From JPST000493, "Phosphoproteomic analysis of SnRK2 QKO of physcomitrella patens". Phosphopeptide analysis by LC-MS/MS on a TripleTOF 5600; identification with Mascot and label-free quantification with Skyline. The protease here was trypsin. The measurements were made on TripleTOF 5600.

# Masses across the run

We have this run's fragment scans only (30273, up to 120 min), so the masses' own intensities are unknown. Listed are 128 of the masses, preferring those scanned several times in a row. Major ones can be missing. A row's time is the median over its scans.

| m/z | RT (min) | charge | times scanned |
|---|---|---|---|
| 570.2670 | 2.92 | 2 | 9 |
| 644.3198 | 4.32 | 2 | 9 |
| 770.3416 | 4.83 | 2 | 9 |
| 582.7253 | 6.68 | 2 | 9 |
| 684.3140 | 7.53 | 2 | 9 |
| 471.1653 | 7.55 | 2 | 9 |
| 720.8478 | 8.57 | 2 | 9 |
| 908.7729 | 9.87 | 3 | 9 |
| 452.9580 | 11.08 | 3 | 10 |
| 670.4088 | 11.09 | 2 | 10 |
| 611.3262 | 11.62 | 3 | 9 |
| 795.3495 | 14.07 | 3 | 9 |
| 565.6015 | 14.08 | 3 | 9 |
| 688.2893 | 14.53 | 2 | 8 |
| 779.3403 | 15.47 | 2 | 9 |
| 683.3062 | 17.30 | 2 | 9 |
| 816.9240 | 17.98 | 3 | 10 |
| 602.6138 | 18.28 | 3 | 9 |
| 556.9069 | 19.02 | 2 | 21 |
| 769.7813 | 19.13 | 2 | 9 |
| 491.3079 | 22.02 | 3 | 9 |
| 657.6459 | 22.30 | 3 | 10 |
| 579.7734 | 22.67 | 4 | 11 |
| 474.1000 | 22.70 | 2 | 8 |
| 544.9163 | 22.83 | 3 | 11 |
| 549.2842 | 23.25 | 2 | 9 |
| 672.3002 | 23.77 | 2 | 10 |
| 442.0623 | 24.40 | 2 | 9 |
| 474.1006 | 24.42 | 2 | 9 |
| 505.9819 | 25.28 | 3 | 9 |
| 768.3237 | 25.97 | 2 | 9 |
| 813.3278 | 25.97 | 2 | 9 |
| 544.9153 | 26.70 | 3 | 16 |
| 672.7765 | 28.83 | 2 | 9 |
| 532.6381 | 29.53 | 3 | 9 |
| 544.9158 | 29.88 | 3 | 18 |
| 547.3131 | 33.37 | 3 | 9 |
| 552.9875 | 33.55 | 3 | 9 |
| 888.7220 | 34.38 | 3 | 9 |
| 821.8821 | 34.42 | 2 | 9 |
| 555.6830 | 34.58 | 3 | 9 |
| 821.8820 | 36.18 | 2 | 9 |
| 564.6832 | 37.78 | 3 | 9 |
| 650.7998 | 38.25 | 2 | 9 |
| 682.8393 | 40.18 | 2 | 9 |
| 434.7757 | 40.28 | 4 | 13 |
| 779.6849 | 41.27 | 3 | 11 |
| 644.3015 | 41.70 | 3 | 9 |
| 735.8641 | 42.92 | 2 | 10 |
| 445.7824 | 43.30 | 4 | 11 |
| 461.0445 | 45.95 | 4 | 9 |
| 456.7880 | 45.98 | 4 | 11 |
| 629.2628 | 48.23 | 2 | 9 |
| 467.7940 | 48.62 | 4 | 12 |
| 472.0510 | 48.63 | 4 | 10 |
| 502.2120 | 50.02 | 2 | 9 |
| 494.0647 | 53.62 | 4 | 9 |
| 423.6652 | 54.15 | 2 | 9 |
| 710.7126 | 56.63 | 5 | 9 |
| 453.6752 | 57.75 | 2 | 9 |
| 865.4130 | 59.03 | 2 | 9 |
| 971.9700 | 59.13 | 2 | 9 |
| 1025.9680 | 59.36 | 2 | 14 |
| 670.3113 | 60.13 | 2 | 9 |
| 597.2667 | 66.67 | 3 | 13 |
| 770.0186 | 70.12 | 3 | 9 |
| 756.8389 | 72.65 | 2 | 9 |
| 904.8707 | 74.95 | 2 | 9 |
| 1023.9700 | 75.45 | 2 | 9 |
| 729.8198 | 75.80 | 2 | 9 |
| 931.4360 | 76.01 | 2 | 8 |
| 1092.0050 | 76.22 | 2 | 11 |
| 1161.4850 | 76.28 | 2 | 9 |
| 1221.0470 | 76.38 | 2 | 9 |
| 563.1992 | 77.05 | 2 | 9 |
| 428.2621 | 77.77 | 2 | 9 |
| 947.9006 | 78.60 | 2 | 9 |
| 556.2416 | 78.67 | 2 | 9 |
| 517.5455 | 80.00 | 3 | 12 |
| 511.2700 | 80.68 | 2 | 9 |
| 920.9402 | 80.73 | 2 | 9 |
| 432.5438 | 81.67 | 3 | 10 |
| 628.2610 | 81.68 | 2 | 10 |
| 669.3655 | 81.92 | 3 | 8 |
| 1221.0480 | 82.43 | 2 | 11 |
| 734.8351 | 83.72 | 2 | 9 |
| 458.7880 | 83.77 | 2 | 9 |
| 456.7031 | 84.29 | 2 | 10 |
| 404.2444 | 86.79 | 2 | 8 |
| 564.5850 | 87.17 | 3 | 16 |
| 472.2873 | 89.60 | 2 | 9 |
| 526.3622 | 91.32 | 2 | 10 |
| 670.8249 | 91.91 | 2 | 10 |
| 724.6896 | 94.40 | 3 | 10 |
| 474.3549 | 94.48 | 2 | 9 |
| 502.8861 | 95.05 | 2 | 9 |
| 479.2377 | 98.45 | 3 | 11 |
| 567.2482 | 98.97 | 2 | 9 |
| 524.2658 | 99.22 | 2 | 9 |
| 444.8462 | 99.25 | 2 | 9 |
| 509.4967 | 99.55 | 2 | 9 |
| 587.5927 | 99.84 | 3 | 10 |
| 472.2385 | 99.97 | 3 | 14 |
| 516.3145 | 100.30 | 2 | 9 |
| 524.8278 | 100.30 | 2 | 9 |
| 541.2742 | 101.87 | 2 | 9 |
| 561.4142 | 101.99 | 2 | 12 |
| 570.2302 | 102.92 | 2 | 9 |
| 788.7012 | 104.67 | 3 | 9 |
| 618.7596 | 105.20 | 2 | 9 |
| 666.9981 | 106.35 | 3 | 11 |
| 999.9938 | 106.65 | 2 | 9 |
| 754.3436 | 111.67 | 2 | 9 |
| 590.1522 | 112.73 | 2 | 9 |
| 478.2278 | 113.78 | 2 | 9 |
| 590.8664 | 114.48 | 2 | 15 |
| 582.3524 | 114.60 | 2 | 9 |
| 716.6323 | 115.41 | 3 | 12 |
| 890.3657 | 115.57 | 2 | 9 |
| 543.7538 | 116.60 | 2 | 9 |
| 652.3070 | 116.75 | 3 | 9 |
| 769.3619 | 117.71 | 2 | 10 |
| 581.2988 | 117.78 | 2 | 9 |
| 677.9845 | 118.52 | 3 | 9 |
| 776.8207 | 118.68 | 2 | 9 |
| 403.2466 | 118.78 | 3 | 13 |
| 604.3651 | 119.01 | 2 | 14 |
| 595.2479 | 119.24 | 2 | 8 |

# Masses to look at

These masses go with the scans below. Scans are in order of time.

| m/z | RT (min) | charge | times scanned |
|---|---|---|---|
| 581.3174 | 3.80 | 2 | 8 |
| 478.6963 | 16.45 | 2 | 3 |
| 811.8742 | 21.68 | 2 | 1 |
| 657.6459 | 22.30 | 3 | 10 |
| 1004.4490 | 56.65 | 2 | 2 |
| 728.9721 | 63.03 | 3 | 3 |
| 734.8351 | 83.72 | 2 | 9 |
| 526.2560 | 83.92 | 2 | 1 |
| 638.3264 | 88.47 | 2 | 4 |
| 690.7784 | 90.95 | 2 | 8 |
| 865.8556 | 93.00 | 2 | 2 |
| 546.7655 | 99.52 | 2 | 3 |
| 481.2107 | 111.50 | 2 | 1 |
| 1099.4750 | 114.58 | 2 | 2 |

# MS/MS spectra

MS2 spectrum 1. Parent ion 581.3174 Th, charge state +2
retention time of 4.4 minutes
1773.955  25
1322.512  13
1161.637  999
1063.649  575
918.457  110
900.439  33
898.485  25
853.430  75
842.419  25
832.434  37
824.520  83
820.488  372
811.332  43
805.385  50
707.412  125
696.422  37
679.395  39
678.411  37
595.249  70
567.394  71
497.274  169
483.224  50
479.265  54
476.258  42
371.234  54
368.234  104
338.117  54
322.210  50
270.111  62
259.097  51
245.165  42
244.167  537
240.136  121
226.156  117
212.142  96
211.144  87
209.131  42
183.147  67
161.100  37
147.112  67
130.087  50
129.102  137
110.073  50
Best candidate: S[+79.9663]GIKEPLIPK
Certainty: 99%
Ion assignments:
y2	244.167
b8-H3PO4	820.488
b5-H3PO4	497.274
y1-H2O	129.102
b7-H3PO4	707.412
b3-H3PO4	240.136
y2-H2O	226.156
b8	918.457
b4-H3PO4	368.234
int. PL	211.144
y7	824.520
y5	567.394
b5	595.249
y1	147.112
int. PL-CO	183.147
b3	338.117
y1-NH3	130.087
b7	805.385
y6-NH3	679.395
y6-H2O	678.411
y6	696.422

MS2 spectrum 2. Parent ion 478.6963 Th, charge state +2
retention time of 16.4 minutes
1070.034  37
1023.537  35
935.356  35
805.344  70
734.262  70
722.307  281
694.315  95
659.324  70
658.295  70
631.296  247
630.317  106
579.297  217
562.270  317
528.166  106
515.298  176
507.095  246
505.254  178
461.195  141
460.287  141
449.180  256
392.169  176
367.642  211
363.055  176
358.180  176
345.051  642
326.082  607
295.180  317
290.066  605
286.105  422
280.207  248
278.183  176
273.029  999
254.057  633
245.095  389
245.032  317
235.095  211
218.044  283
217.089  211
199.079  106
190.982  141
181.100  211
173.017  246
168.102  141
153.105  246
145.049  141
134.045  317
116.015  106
Best candidate: LPM[+15.9949]FGC[+57.0215]TD
Certainty: 80%
Ion assignments:
y1	134.045
b5	562.270
b6	722.307
y2	235.095
b4	505.254
b3	358.180
b7-H2O	805.344

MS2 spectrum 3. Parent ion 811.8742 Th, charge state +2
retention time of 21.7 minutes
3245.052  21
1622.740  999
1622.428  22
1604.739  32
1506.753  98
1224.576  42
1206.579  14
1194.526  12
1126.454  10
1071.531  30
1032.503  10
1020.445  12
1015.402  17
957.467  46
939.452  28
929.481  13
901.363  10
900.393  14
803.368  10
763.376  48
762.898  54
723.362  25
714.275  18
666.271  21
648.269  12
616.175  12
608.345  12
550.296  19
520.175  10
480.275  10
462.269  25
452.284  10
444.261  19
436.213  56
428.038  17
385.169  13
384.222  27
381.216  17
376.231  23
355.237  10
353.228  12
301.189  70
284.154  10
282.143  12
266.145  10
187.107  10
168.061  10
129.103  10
Best candidate: PPSVVQDSFPST[+79.9663]PGK
Certainty: 80%
Runners-up: PPSVVQDSFPS[+79.9663]TPGK, 20%
Localization is not certain.
Ion assignments (first sequence):
precursor	1622.740
y3	301.189
precursor-H3PO4(2+)	762.898
b9	957.467
b12-H3PO4	1224.576
b9-H2O	939.452
y4-H3PO4	384.222
b7	723.362
b5-H2O	462.269
b4	381.216
y9	1015.402
y8	900.393
b3	282.143
b6	608.345
y6-H2O	648.269
b5	480.275
y1-H2O	129.103
y2-NH3	187.107
a5	452.284
y10-NH3	1126.454
precursor-NH3(2+)	803.368

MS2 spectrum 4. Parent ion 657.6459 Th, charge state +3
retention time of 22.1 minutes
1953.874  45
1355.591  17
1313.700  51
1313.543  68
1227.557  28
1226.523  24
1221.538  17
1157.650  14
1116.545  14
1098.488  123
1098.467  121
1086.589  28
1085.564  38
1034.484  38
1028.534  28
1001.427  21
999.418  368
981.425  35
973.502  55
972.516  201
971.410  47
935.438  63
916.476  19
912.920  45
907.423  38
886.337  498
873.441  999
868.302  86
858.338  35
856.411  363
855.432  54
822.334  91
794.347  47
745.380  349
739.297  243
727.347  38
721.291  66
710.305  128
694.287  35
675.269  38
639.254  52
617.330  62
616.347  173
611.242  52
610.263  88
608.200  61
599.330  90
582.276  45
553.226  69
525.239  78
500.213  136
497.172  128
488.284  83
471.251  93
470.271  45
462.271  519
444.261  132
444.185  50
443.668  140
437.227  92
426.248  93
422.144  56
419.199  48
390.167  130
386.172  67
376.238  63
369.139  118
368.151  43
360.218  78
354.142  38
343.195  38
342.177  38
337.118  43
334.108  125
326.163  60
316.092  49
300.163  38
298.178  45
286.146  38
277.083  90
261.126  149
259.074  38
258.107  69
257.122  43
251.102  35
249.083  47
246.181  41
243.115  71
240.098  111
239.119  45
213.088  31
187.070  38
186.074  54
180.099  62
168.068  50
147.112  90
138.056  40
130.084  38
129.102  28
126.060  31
Best candidate: LM[+15.9949]EYGEM[+15.9949]LVQEQQNVK
Certainty: 99%
Ion assignments:
y7	873.441
b7	886.337
b8	999.418
y7-NH3	856.411
y6	745.380
b6	739.297
y8	972.516
y5	616.347
b2	261.126
int. EQQN	500.213
b3	390.167
int. M[+15.9949]EYG	497.172
int. GEM[+15.9949]	334.108
b9	1098.488
int. QE-H2O	240.098
y4-NH3	471.251
y7(2+)	437.227
b7-CH4SO	822.334
y1	147.112
int. M[+15.9949]E	277.083
b5	610.263
y4	488.284
y3	360.218
a4	525.239
b2-H2O	243.115
int. QE	258.107
b4	553.226
b6-H2O	721.291
y7-H2O	855.432
y4-H2O	470.271
int. QQ	257.122
y2	246.181
b9-CH4SO	1034.484
y1-NH3	130.084
int. GE	187.070
int. M[+15.9949]E-H2O	259.074
y5-NH3(2+)	300.163
int. QNV	342.177
y3-NH3	343.195
a7	858.338
b8-H2O	981.425
y1-H2O	129.102
b10	1226.523
b11	1355.591

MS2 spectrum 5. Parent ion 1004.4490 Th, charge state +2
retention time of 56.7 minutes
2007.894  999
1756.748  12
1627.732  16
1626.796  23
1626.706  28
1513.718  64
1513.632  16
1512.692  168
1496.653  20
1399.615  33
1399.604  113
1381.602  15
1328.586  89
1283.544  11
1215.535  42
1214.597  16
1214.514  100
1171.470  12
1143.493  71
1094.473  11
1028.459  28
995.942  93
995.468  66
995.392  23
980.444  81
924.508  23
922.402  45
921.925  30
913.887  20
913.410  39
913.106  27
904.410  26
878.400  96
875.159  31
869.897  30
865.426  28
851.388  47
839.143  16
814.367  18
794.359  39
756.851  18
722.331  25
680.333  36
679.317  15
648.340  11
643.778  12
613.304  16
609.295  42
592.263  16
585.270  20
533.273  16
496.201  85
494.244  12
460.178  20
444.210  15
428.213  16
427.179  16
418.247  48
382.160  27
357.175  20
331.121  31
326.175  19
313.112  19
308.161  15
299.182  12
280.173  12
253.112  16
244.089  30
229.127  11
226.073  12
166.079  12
Best candidate: KT[+79.9663]WLQKVHMS[+79.9663]PEHLN
Certainty: 90%
Ion assignments:
precursor	2007.894
y12	1512.692
b10	1399.604
precursor-NH3(2+)	995.942
b3	496.201
y5	609.295
y11	1399.615
b6	865.426
b11	1496.653
y12(2+)	756.851
b4-NH3	592.263
b9-H2O	1214.597
b10-H2O	1381.602
y4-H2O	494.244

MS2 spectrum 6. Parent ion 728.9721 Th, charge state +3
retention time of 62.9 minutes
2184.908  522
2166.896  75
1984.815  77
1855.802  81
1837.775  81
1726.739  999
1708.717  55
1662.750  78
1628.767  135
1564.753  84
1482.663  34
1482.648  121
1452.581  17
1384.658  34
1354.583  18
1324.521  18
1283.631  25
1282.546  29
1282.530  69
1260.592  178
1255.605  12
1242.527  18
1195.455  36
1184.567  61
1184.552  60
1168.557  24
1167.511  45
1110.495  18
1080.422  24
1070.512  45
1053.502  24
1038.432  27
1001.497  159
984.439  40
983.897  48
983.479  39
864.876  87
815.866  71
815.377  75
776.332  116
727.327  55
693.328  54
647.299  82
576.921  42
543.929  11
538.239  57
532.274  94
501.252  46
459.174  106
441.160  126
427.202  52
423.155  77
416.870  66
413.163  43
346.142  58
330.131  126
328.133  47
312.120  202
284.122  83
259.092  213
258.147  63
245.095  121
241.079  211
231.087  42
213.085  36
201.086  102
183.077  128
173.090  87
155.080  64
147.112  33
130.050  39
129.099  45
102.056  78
Best candidate: EAEEPM[+15.9949]TVNS[+79.9663]PKEDEQQK
Certainty: 99%
Ion assignments:
y14	1726.739
precursor	2184.908
int. EE	259.092
b3-H2O	312.120
y8	1001.497
y14-H3PO4	1628.767
b2-H2O	183.077
b3	330.131
b4-H2O	441.160
y12	1482.648
int. PM[+15.9949]	245.095
y6	776.332
b4	459.174
b2	201.086
y4	532.274
a2	173.090
y5	647.299
y15	1855.802
y15-H2O	1837.775
y14-CH4SO	1662.750
a1	102.056
y16	1984.815
y10	1282.530
y2-NH3	258.147
y10-H3PO4	1184.552
int. PM[+15.9949]T	346.142
int. PKEDEQ	727.327
y14-H2O	1708.717
y16-H2O(2+)	983.897
int. PM[+15.9949]T-H2O	328.133
y8(2+)	501.252
y9-H3PO4	1070.512
y8-H2O	983.479
y12-H3PO4	1384.658
y1	147.112
y11-H3PO4	1283.631

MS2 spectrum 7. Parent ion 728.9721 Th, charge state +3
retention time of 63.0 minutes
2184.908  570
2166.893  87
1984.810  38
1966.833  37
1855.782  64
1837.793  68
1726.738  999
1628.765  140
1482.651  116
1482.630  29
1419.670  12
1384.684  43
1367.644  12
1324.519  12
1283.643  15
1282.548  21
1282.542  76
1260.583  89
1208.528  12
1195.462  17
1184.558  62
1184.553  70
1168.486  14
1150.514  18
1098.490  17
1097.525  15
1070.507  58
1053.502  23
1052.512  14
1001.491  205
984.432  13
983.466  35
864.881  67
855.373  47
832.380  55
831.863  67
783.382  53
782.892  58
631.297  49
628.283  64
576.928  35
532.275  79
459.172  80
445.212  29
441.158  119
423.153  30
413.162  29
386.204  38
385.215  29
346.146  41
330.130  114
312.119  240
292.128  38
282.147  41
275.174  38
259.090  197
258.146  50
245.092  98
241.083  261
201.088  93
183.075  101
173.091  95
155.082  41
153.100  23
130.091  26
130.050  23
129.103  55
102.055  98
The same precursor as scan 6 and at about the same time. Shared peaks include that scan's b4, y4, y8, y10, y12, y14, y15 and y16.
Best candidate: EAEEPM[+15.9949]TVNS[+79.9663]PKEDEQQK
Certainty: 99%
Ion assignments:
y14	1726.738
precursor	2184.908
b3-H2O	312.119
y8	1001.491
y14-H3PO4	1628.765
b4-H2O	441.158
y12	1482.651
b3	330.130
b2-H2O	183.075
a1	102.055
a2	173.091
b2	201.088
b4	459.172
y4	532.275
y10	1282.542
y10-H3PO4	1184.553
y15-H2O	1837.793
y15	1855.782
y9-H3PO4	1070.507
y1-H2O	129.103
y2-NH3	258.146
y12-H3PO4	1384.684
int. PM[+15.9949]T	346.146
y2	275.174
y16	1984.810
y3-NH3	386.204
y16-H2O	1966.833
int. PM[+15.9949]TV	445.212
y9	1168.486

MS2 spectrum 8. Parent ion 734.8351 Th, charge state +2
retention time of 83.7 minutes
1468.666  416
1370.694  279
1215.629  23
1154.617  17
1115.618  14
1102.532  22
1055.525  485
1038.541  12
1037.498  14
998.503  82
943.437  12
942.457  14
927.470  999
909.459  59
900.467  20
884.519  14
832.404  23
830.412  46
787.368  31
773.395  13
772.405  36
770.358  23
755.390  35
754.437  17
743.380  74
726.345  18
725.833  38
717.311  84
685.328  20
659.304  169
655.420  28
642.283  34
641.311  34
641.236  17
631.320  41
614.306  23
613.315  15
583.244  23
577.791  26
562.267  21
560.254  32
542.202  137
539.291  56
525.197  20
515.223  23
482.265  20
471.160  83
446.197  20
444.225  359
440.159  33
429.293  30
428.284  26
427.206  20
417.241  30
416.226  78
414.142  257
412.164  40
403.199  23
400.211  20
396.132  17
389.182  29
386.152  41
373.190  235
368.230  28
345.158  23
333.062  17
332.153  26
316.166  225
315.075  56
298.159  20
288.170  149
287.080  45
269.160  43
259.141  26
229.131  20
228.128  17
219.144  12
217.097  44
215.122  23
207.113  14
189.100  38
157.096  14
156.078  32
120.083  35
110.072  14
Best candidate: S[+79.9663]FVGAPSGFGNVLH
Certainty: 99%
Ion assignments:
y9	927.470
y11	1055.525
precursor	1468.666
b5-H3PO4	444.225
b3	414.142
b4-H3PO4	373.190
b3-H3PO4	316.166
b5	542.202
b4	471.160
y10	998.503
y7	743.380
y9-H2O	909.459
y5	539.291
b2	315.075
y8	830.412
a2	287.080
b2-H3PO4	217.097
y2	269.160
a3	386.152
precursor-H2O(2+)	725.833
imm F	120.083
y1	156.078
int. PSGF	389.182
y3	368.230
y12(2+)	577.791
b13-H3PO4	1215.629
b9-H3PO4	832.404
b12-H3PO4	1102.532
y4	482.265
b8-H3PO4	685.328
y7-NH3	726.345
b3-H2O	396.132
y12	1154.617
imm H	110.072
int. VG	157.096
y11-H2O	1037.498

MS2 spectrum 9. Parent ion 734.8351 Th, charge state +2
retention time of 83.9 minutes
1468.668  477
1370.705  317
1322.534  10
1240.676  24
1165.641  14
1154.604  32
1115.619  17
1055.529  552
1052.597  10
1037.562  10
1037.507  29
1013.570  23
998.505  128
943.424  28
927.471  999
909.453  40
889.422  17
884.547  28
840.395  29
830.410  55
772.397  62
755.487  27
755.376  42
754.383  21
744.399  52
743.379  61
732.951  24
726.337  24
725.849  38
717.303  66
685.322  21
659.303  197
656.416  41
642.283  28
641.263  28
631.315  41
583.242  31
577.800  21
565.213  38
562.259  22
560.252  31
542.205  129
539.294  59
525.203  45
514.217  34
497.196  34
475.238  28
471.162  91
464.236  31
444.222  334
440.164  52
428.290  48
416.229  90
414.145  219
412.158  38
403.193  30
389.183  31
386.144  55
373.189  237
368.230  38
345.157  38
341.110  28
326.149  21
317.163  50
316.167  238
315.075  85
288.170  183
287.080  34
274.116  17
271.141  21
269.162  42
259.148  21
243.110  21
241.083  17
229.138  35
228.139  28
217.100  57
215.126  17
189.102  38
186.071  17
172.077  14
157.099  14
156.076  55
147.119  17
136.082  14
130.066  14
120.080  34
Same precursor as scan 8 and at about the same time. The peaks in common include scan 8's y5, y7, y8, y9, y10, y11, y12 and y12(2+).
Best candidate: S[+79.9663]FVGAPSGFGNVLH
Certainty: 99%
Ion assignments:
y9	927.471
y11	1055.529
precursor	1468.668
b5-H3PO4	444.222
b3-H3PO4	316.167
b4-H3PO4	373.189
b3	414.145
b5	542.205
y10	998.505
b4	471.162
b2	315.075
y7	743.379
y5	539.294
b2-H3PO4	217.100
y8	830.410
y1	156.076
a3	386.144
y2	269.162
y9-H2O	909.453
y3	368.230
imm F	120.080
a2	287.080
y12	1154.604
y9(2+)	464.236
int. PSGF	389.183
y11-H2O	1037.507
int. GNV	271.141
y12(2+)	577.800
b8-H3PO4	685.322
b10-H3PO4	889.422
int. VG	157.099

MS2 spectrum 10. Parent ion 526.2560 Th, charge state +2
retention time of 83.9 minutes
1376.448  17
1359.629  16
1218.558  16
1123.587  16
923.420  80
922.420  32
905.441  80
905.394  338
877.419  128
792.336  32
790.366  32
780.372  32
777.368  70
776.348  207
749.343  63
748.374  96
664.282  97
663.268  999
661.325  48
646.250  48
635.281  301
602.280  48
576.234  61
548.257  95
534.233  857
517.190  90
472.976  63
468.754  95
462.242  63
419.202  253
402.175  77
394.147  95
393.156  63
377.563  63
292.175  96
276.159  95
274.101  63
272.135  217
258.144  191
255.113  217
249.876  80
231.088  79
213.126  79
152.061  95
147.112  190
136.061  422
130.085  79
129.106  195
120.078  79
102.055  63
Best candidate: DRFDEIEK
Certainty: 99%
Ion assignments:
b5	663.268
b4	534.233
b7	905.394
b3	419.202
b2-NH3	255.113
b2	272.135
b6	776.348
y2-H2O	258.144
y1	147.112
y2	276.159
b4-NH3	517.190
imm F	120.078
y1-NH3	130.085
b3-NH3	402.175
imm E	102.055
b5-NH3	646.250
y6	780.372

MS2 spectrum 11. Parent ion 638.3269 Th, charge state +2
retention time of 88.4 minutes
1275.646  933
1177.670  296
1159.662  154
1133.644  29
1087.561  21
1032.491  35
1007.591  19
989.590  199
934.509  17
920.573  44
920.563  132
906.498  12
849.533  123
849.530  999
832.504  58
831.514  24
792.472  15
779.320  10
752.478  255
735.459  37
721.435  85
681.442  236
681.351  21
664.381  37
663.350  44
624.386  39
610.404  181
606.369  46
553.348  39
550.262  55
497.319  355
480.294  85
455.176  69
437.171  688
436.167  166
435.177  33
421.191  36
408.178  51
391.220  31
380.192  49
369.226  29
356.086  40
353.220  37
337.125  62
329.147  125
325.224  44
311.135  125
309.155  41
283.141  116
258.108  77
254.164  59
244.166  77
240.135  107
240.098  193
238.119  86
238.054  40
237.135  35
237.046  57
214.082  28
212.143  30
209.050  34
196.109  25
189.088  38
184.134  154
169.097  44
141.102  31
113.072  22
Best candidate: STS[+79.9663]APAALPRPK
Certainty: 90%
Ion assignments:
y8	849.530
precursor	1275.646
y4	497.319
y7	752.478
y6	681.442
y10-H3PO4	989.590
y5	610.404
y9	920.563
b4-H3PO4	329.147
int. APA	240.135
y4-NH3	480.294
y2	244.166
b3-H3PO4	258.108
y8-NH3	832.504
int. PAALPR	606.369
b3	356.086
b2	189.088
int. PAAL	353.220
y7-NH3	735.459
b10	1032.491
y10	1087.561
b8-H3PO4	681.351
b10-H3PO4	934.509

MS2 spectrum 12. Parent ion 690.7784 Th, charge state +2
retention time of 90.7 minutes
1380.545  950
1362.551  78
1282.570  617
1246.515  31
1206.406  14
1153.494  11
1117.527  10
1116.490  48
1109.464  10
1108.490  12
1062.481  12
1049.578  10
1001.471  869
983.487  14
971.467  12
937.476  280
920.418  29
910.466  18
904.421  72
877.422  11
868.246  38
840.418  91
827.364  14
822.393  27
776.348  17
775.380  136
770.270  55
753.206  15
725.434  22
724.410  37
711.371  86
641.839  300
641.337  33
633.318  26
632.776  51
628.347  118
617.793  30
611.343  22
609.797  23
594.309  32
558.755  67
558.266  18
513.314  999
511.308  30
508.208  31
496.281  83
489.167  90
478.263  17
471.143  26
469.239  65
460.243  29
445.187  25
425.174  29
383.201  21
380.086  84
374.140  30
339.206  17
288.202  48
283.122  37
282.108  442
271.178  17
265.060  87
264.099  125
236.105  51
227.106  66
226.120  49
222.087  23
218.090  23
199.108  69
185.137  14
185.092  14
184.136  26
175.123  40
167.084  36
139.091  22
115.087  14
Best candidate: S[+79.9663]PDPEM[+15.9949]DPQLR
Certainty: 99%
Ion assignments:
y4	513.314
precursor	1380.545
y8	1001.471
b3-H3PO4	282.108
y8-CH4SO	937.476
y6	775.380
y5	628.347
y7-CH4SO	840.418
int. DPEM[+15.9949]	489.167
b2	265.060
b3	380.086
y4-NH3	496.281
y7	904.421
y9(2+)	558.755
b7-H3PO4	770.270
int. PQ	226.120
y2	288.202
y9	1116.490
b7	868.246
b2-H3PO4	167.084
b5-H3PO4	508.208
int. PEM[+15.9949]	374.140
y2-NH3	271.178
int. PQL	339.206
b6	753.206

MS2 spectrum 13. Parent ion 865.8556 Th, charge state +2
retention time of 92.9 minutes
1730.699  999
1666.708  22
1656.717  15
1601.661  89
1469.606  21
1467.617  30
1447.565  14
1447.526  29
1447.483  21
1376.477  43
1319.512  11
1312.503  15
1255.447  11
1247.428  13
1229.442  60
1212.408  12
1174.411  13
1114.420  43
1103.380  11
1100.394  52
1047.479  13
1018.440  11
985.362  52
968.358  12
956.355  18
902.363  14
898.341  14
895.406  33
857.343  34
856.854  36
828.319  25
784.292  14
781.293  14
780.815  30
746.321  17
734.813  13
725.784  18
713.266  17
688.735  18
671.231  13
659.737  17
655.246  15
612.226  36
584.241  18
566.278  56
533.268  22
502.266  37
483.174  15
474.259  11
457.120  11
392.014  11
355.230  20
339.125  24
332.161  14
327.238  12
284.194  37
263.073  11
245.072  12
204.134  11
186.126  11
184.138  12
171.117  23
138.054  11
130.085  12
Best candidate: GILAM[+15.9949]DESNATC[+305.0682]GK
Certainty: 90%
Ion assignments:
precursor	1730.699
y9	1229.442
y7	985.362
y8	1114.420
y10	1376.477
b3	284.194
b5	502.266
precursor-H2O(2+)	856.854
precursor-NH3(2+)	857.343
y12(2+)	780.815
y11	1447.526
b4	355.230
y10(2+)	688.735
y4	713.266
int. LAM[+15.9949]	332.161
y5	784.292
y6	898.341
y1-NH3	130.085
a4	327.238
y7-NH3	968.358
y9-NH3	1212.408
y2	204.134
b10	1018.440

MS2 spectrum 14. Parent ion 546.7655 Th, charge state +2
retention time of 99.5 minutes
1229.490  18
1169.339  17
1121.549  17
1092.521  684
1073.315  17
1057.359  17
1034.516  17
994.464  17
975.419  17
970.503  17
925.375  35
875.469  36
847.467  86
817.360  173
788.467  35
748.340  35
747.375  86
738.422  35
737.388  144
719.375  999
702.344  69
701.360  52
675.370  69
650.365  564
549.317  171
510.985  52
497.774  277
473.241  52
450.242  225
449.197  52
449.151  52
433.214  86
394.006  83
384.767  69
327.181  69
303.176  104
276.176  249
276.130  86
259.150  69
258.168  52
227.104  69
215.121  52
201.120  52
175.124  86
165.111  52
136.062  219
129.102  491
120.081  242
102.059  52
Best candidate: FKS[+79.9663]TVFQR
Certainty: 98%
Ion assignments:
y6-H3PO4	719.375
precursor	1092.521
y5	650.365
precursor-H3PO4(2+)	497.774
b2	276.176
imm F	120.081
y3	450.242
y6	817.360
y4	549.317
y2	303.176
y3-NH3	433.214
y7-H3PO4	847.467

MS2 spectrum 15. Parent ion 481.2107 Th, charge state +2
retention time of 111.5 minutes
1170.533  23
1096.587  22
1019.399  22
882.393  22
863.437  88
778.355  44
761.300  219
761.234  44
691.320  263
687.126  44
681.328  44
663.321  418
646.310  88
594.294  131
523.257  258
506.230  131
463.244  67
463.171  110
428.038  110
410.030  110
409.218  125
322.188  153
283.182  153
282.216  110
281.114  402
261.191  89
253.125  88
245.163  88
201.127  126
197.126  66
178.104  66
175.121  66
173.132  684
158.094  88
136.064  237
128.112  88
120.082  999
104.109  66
Best candidate: SLS[+79.9663]ANSFR
Certainty: 99%
Ion assignments:
imm F	120.082
a2	173.132
y6-H3PO4	663.321
y4	523.257
y6	761.300
y2	322.188
y4-NH3	506.230
y5	594.294
b2	201.127
y3	409.218
y1-NH3	158.094
y4-H2O(2+)	253.125
y1	175.121

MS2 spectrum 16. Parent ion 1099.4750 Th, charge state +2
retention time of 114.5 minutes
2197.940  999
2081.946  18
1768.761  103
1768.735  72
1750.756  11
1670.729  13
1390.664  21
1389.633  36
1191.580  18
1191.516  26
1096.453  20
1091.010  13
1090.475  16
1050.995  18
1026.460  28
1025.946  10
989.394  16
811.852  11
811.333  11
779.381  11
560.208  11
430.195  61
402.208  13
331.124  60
Best candidate: SENVPTT[+79.9663]PTPDAESETSKVE
Certainty: 75%
Runners-up: SENVPT[+79.9663]TPTPDAESETSKVE, 10%
Localization is not certain.
Ion assignments (first sequence):
precursor	2197.940
y16	1768.761
b4	430.195
b3	331.124
y13	1389.633
y11	1191.516
b9-H2O	989.394
precursor-H2O(2+)	1090.475
y7	779.381
y16-H2O	1750.756
b19(2+)	1025.946

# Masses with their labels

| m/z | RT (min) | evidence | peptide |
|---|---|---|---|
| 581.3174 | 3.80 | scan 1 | S[+79.9663]GIKEPLIPK |
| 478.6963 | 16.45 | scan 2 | LPM[+15.9949]FGC[+57.0215]TD (uncertain) |
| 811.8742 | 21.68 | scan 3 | PPSVVQDSFPST[+79.9663]PGK (site uncertain) |
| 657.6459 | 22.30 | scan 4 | LM[+15.9949]EYGEM[+15.9949]LVQEQQNVK |
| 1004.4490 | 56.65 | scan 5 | KT[+79.9663]WLQKVHMS[+79.9663]PEHLN |
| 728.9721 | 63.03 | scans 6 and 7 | EAEEPM[+15.9949]TVNS[+79.9663]PKEDEQQK |
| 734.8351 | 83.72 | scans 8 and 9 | S[+79.9663]FVGAPSGFGNVLH |
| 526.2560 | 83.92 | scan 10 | DRFDEIEK |
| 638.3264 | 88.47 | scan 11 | STS[+79.9663]APAALPRPK |
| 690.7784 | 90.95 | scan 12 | S[+79.9663]PDPEM[+15.9949]DPQLR |
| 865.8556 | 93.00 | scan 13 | GILAM[+15.9949]DESNATC[+305.0682]GK |
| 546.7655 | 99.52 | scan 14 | FKS[+79.9663]TVFQR |
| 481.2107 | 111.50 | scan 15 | SLS[+79.9663]ANSFR |
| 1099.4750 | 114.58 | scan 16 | SENVPTT[+79.9663]PTPDAESETSKVE (site uncertain) |